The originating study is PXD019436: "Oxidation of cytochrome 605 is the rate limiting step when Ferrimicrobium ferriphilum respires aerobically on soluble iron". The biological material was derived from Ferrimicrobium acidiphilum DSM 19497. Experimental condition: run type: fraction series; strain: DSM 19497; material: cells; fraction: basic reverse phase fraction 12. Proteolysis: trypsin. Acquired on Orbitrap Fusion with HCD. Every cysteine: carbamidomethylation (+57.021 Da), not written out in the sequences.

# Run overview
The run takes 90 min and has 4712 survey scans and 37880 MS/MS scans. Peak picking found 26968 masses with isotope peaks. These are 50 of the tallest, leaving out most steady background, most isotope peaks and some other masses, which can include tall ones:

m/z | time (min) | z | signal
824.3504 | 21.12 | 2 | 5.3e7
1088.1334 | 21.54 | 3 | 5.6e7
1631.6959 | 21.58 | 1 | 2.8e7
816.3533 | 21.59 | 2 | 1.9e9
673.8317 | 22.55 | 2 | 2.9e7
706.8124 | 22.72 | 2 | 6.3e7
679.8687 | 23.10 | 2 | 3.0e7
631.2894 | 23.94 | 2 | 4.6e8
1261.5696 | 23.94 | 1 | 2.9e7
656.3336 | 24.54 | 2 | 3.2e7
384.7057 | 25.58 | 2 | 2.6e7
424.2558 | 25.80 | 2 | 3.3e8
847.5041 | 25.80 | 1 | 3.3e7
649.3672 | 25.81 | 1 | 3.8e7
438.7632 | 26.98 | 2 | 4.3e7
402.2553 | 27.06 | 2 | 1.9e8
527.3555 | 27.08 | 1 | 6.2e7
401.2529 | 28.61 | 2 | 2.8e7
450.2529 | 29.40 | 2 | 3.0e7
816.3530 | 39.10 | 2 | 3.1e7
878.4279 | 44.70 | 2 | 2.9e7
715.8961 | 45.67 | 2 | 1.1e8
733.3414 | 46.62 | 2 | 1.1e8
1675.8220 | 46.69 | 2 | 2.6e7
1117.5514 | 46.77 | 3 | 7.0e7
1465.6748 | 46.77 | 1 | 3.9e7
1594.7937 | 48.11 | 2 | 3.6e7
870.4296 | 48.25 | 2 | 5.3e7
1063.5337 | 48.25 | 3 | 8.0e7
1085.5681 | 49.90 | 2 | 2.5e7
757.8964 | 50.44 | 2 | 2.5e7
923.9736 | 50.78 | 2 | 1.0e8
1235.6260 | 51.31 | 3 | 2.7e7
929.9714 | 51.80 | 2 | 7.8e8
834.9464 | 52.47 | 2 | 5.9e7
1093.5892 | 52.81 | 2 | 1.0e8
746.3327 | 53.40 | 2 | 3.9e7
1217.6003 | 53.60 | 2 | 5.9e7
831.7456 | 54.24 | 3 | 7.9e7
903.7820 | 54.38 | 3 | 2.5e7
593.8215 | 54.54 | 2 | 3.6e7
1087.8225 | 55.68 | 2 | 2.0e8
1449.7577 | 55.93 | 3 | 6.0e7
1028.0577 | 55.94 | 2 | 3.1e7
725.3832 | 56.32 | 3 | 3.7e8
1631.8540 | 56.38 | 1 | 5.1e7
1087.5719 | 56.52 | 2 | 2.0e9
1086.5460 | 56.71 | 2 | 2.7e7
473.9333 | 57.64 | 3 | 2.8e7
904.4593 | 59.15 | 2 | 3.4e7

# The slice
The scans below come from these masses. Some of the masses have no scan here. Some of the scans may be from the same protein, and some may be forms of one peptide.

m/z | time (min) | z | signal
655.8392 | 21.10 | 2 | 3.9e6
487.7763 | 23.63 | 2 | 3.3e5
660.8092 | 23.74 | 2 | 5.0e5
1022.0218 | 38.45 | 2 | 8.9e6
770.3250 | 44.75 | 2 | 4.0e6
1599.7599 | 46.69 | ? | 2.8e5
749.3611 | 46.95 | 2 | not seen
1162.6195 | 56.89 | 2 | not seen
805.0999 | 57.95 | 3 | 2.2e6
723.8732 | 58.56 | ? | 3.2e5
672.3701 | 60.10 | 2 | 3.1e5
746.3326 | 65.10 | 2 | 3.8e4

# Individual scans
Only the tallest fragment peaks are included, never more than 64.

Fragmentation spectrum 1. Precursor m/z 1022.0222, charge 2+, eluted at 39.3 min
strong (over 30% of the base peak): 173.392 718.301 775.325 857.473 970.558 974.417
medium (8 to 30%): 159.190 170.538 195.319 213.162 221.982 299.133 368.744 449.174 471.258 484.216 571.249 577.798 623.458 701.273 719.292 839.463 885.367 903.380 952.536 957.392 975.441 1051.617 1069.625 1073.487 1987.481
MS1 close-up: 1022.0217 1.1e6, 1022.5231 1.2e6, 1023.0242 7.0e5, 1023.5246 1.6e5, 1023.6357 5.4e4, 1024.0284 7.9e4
Peptide matches: no peptide assigned

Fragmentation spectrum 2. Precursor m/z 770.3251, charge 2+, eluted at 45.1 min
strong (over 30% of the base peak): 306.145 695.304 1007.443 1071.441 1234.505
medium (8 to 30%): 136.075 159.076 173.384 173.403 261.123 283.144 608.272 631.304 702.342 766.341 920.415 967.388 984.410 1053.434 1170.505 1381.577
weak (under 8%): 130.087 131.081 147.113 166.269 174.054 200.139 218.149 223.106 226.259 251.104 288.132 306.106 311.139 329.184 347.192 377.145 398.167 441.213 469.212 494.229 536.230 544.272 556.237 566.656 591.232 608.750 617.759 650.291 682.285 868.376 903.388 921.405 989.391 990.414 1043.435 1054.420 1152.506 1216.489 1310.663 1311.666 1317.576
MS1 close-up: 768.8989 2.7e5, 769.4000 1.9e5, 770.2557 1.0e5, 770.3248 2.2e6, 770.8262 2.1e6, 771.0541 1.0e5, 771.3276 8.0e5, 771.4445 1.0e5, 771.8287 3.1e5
Peptide matches:
- SAFYSW(+31.99)ASNM(+15.99)EAK (high)
Marked peaks: y1 at 147.113 | y2 at 218.149 | y3 at 347.192 | y4 at 494.229 | y5 at 608.272 | y6 at 695.304 | y7 at 766.341 | y8 at 984.410 | y9 at 1071.441 | y9 2+ at 536.230 | y10 at 1234.505 | y10 2+ at 617.759 | y11 at 1381.577 | b2 at 159.076 | b3 at 306.145 | b4 at 469.212 | b5 at 556.237 | y1-NH3 at 130.087 | y2-H2O at 200.139 | y3-H2O at 329.184 | y5-CH4SO at 544.272 | y6-CH4SO at 631.304 | y7-CH4SO at 702.342 | y8-CH4SO at 920.415 | y8-NH3 at 967.388 | y9-CH4SO at 1007.443 | y9-H2O at 1053.434 | y9-NH3 at 1054.420 | y10-CH4SO at 1170.505 | y10-H2O at 1216.489 | y10-H2O 2+ at 608.750 | y11-CH4SO at 1317.576 | y11-H2O 2+ at 682.285 | b3-H2O at 288.132 | a2 at 131.081 | a4 at 441.213 | int YS-CO at 223.106 | int YS at 251.104 | int FY-CO at 283.144 | int FY at 311.139 | int SW(+31.99)A at 377.145 | Imm-Y at 136.075

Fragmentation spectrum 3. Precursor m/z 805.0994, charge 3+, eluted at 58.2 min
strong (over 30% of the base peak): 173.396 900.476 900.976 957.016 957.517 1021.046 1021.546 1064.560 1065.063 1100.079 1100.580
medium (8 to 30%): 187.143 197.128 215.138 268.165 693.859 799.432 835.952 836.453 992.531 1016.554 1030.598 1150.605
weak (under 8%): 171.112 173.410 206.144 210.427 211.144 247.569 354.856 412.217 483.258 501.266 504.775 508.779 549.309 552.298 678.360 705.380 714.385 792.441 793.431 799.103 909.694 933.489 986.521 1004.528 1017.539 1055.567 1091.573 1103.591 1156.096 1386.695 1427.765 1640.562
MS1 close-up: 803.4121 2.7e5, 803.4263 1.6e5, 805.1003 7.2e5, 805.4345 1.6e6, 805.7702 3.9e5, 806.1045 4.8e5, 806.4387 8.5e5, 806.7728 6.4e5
Peptide matches:
- LTASGAIESRPGGISPLQEFQVR (very high)
Marked peaks: y4 at 549.309 | y5 at 678.360 | y8 at 1016.554 | y8 2+ at 508.779 | y9 at 1103.591 | y9 2+ at 552.298 | y13 at 1427.765 | y13 2+ at 714.385 | y14 2+ at 792.441 | y15 2+ at 835.952 | y16 2+ at 900.476 | y17 2+ at 957.016 | y18 2+ at 992.531 | y19 2+ at 1021.046 | y20 2+ at 1064.560 | y21 2+ at 1100.079 | y22 2+ at 1150.605 | b2 at 215.138 | b6 at 501.266 | b10 at 986.521 | y13-H2O 2+ at 705.380 | y20-H2O 2+ at 1055.567 | y21-NH3 2+ at 1091.573 | b2-H2O at 197.128 | b3-H2O at 268.165 | b5-H2O at 412.217 | b6-H2O at 483.258 | a2 at 187.143 | precursor-H2O 3+ at 799.103 | precursor-NH3 3+ at 799.432 | int GI at 171.112 | int PL at 211.144 | y15 2+ iso1 at 836.453 | y16 2+ iso1 at 900.976 | y17 2+ iso1 at 957.517 | y19 2+ iso1 at 1021.546 | y20 2+ iso1 at 1065.063 | y21 2+ iso1 at 1100.580

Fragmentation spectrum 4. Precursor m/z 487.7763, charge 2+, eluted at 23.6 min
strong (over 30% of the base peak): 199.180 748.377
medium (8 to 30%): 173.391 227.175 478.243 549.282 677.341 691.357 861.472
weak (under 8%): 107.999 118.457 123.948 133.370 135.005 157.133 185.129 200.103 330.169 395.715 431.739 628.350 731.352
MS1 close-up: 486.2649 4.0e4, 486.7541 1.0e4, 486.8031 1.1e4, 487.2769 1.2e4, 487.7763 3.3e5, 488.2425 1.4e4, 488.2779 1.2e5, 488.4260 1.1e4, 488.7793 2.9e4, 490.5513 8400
Peptide matches:
- LLAQAMTAR (very high)
Marked peaks: y4 at 478.243 | y5 at 549.282 | y6 at 677.341 | y7 at 748.377 | b2 at 227.175 | b6 at 628.350 | y6-H2O 2+ at 330.169 | y7-NH3 at 731.352 | a2 at 199.180 | int LA-CO at 157.133 | int LA at 185.129 | int AQ at 200.103

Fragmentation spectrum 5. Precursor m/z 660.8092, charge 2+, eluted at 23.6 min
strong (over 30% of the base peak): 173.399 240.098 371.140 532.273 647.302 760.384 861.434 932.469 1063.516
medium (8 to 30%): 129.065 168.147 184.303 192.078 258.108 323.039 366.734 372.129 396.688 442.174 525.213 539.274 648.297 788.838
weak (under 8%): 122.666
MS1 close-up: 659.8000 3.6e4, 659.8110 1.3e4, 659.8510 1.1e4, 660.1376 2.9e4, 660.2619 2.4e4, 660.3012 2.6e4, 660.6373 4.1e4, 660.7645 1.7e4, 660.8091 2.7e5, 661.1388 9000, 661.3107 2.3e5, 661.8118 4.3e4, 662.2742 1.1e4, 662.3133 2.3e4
Peptide matches:
- EQMATLN(+0.98)EVER (very high)
Marked peaks: y4 at 532.273 | y5 at 647.302 | y6 at 760.384 | y7 at 861.434 | y8 at 932.469 | y9 at 1063.516 | b2 at 258.108 | b2-H2O at 240.098 | b3-H2O at 371.140 | b4-H2O at 442.174

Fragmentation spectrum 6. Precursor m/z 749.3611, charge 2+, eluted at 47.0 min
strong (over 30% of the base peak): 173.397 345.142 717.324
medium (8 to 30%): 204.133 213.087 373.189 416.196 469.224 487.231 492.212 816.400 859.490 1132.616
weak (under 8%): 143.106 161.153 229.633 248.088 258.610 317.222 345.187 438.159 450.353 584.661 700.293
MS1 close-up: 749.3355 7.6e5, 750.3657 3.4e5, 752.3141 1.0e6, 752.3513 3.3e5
Peptide matches: no peptide assigned

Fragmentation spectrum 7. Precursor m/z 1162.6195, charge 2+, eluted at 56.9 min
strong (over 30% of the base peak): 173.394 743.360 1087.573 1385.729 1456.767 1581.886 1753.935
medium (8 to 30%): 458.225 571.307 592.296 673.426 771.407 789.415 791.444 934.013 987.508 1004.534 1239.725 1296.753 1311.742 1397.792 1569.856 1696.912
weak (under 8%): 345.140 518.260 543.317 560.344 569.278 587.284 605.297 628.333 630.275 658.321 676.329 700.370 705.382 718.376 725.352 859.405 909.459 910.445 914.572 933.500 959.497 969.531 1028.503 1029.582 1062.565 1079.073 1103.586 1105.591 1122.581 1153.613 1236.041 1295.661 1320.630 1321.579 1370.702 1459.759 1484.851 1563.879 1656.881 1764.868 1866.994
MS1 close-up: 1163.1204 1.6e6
Peptide matches:
- ISGEALGDPSTGPLDAAVLTQLAK (very high)
Marked peaks: y5 at 560.344 | y6 at 673.426 | y9 at 914.572 | y10 at 1029.582 | y12 at 1239.725 | y13 at 1296.753 | y14 at 1397.792 | y15 at 1484.851 | y16 at 1581.886 | y16 2+ at 791.444 | y17 at 1696.912 | y18 at 1753.935 | y19 at 1866.994 | y19 2+ at 934.013 | y20 2+ at 969.531 | y22 2+ at 1062.565 | b5 at 458.225 | b6 at 571.307 | b7 at 628.333 | b8 at 743.360 | b11 at 1028.503 | b14 at 1295.661 | b19 at 1764.868 | y5-NH3 at 543.317 | y16-H2O at 1563.879 | b8-H2O at 725.352 | precursor-H2O 2+ at 1153.613 | int SGEA at 345.140

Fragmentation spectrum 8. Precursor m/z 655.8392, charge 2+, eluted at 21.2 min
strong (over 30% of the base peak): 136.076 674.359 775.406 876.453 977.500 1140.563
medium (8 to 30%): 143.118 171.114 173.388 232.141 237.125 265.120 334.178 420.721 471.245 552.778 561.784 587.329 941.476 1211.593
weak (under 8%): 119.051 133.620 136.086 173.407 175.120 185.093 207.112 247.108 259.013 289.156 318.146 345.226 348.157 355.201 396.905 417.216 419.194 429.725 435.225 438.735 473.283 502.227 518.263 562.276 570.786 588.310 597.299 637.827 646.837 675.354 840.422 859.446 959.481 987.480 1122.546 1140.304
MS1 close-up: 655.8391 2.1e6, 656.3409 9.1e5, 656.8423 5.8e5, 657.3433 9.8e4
Peptide matches:
- VAYTTTSNQLGR (very high)
Marked peaks: y1 at 175.120 | y2 at 232.141 | y3 at 345.226 | y4 at 473.283 | y5 at 587.329 | y6 at 674.359 | y7 at 775.406 | y8 at 876.453 | y8 2+ at 438.735 | y9 at 977.500 | y10 at 1140.563 | y10 2+ at 570.786 | y11 at 1211.593 | b2 at 171.114 | b3 at 334.178 | b4 at 435.225 | y8-H2O 2+ at 429.725 | y9-H2O at 959.481 | y10-H2O at 1122.546 | y10-H2O 2+ at 561.784 | y10-NH3 2+ at 562.276 | y11-H2O 2+ at 597.299 | b4-H2O at 417.216 | b5-H2O at 518.263 | a2 at 143.118 | precursor-H2O 2+ at 646.837 | int YT-CO at 237.125 | int YT-H2O at 247.108 | int YT at 265.120 | Imm-Y at 136.076

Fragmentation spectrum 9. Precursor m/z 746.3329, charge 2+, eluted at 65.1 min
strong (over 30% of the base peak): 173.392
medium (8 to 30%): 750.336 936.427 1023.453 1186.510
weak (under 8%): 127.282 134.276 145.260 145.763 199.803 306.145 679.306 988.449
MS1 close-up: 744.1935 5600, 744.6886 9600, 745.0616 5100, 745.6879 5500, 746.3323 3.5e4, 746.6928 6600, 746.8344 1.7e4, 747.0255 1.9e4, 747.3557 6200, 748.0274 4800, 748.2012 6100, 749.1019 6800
Against scan 2, this peptide measures about 47.98 Da lighter. Recurring here: that scan's b3. Shifted by that mass: that scan's y8 to 936.427, y9 to 1023.453, y10 to 1186.510.
Peptide matches:
- SAFYSWASNMEAK (high)
Marked peaks: y6 at 679.306 | y7 at 750.336 | y8 at 936.427 | y9 at 1023.453 | y10 at 1186.510 | b3 at 306.145

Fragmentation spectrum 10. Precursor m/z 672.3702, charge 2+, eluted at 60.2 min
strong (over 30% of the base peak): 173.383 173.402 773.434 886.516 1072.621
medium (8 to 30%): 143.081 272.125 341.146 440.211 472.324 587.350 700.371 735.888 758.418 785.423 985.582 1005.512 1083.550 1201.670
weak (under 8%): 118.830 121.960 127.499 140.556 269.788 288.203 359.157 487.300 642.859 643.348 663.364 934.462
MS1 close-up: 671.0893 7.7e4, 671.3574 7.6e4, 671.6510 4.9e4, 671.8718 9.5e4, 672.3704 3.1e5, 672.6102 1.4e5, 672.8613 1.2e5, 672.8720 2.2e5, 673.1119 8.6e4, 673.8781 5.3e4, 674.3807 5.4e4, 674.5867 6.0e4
Peptide matches:
- AAQ(+0.98)SVLWDLALR (very high)
Marked peaks: y2 at 288.203 | y4 at 472.324 | y5 at 587.350 | y6 at 773.434 | y7 at 886.516 | y8 at 985.582 | y9 at 1072.621 | y10 at 1201.670 | b2 at 143.081 | b3 at 272.125 | b4 at 359.157 | b4-H2O at 341.146 | b5-H2O at 440.211 | precursor-H2O 2+ at 663.364

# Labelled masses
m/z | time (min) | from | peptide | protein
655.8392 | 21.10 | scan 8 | VAYTTTSNQLGR | ctaC2
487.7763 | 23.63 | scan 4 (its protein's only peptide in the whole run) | LLAQAMTAR | Transketolase C-terminal domain-containing protein (A0A0D8FYA3) (rests on one peptide)
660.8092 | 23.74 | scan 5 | EQMATLN(+0.98)EVER | tig
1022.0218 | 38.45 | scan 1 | unlabelled | -
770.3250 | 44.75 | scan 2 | SAFYSW(+31.99)ASNM(+15.99)EAK | ctaC2
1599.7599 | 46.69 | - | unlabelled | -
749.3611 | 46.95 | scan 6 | unlabelled | -
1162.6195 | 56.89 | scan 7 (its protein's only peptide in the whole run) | ISGEALGDPSTGPLDAAVLTQLAK | pyrH (rests on one peptide)
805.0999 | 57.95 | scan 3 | LTASGAIESRPGGISPLQEFQVR | tig
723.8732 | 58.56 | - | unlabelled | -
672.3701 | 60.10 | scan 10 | AAQ(+0.98)SVLWDLALR | tig
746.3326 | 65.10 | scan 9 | SAFYSWASNMEAK | ctaC2

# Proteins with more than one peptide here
- Scans 2, 8 and 9: 2 peptides of cytochrome-c oxidase (ctaC2, A0A0D8FR91). These scans cover residues 217-228 and 254-266 of its 305 residues.
- Scans 3, 5 and 10: 3 peptides of Trigger factor (tig, A0A0D8FY46). These scans cover residues 148-158, 352-363 and 385-407 of its 460 residues.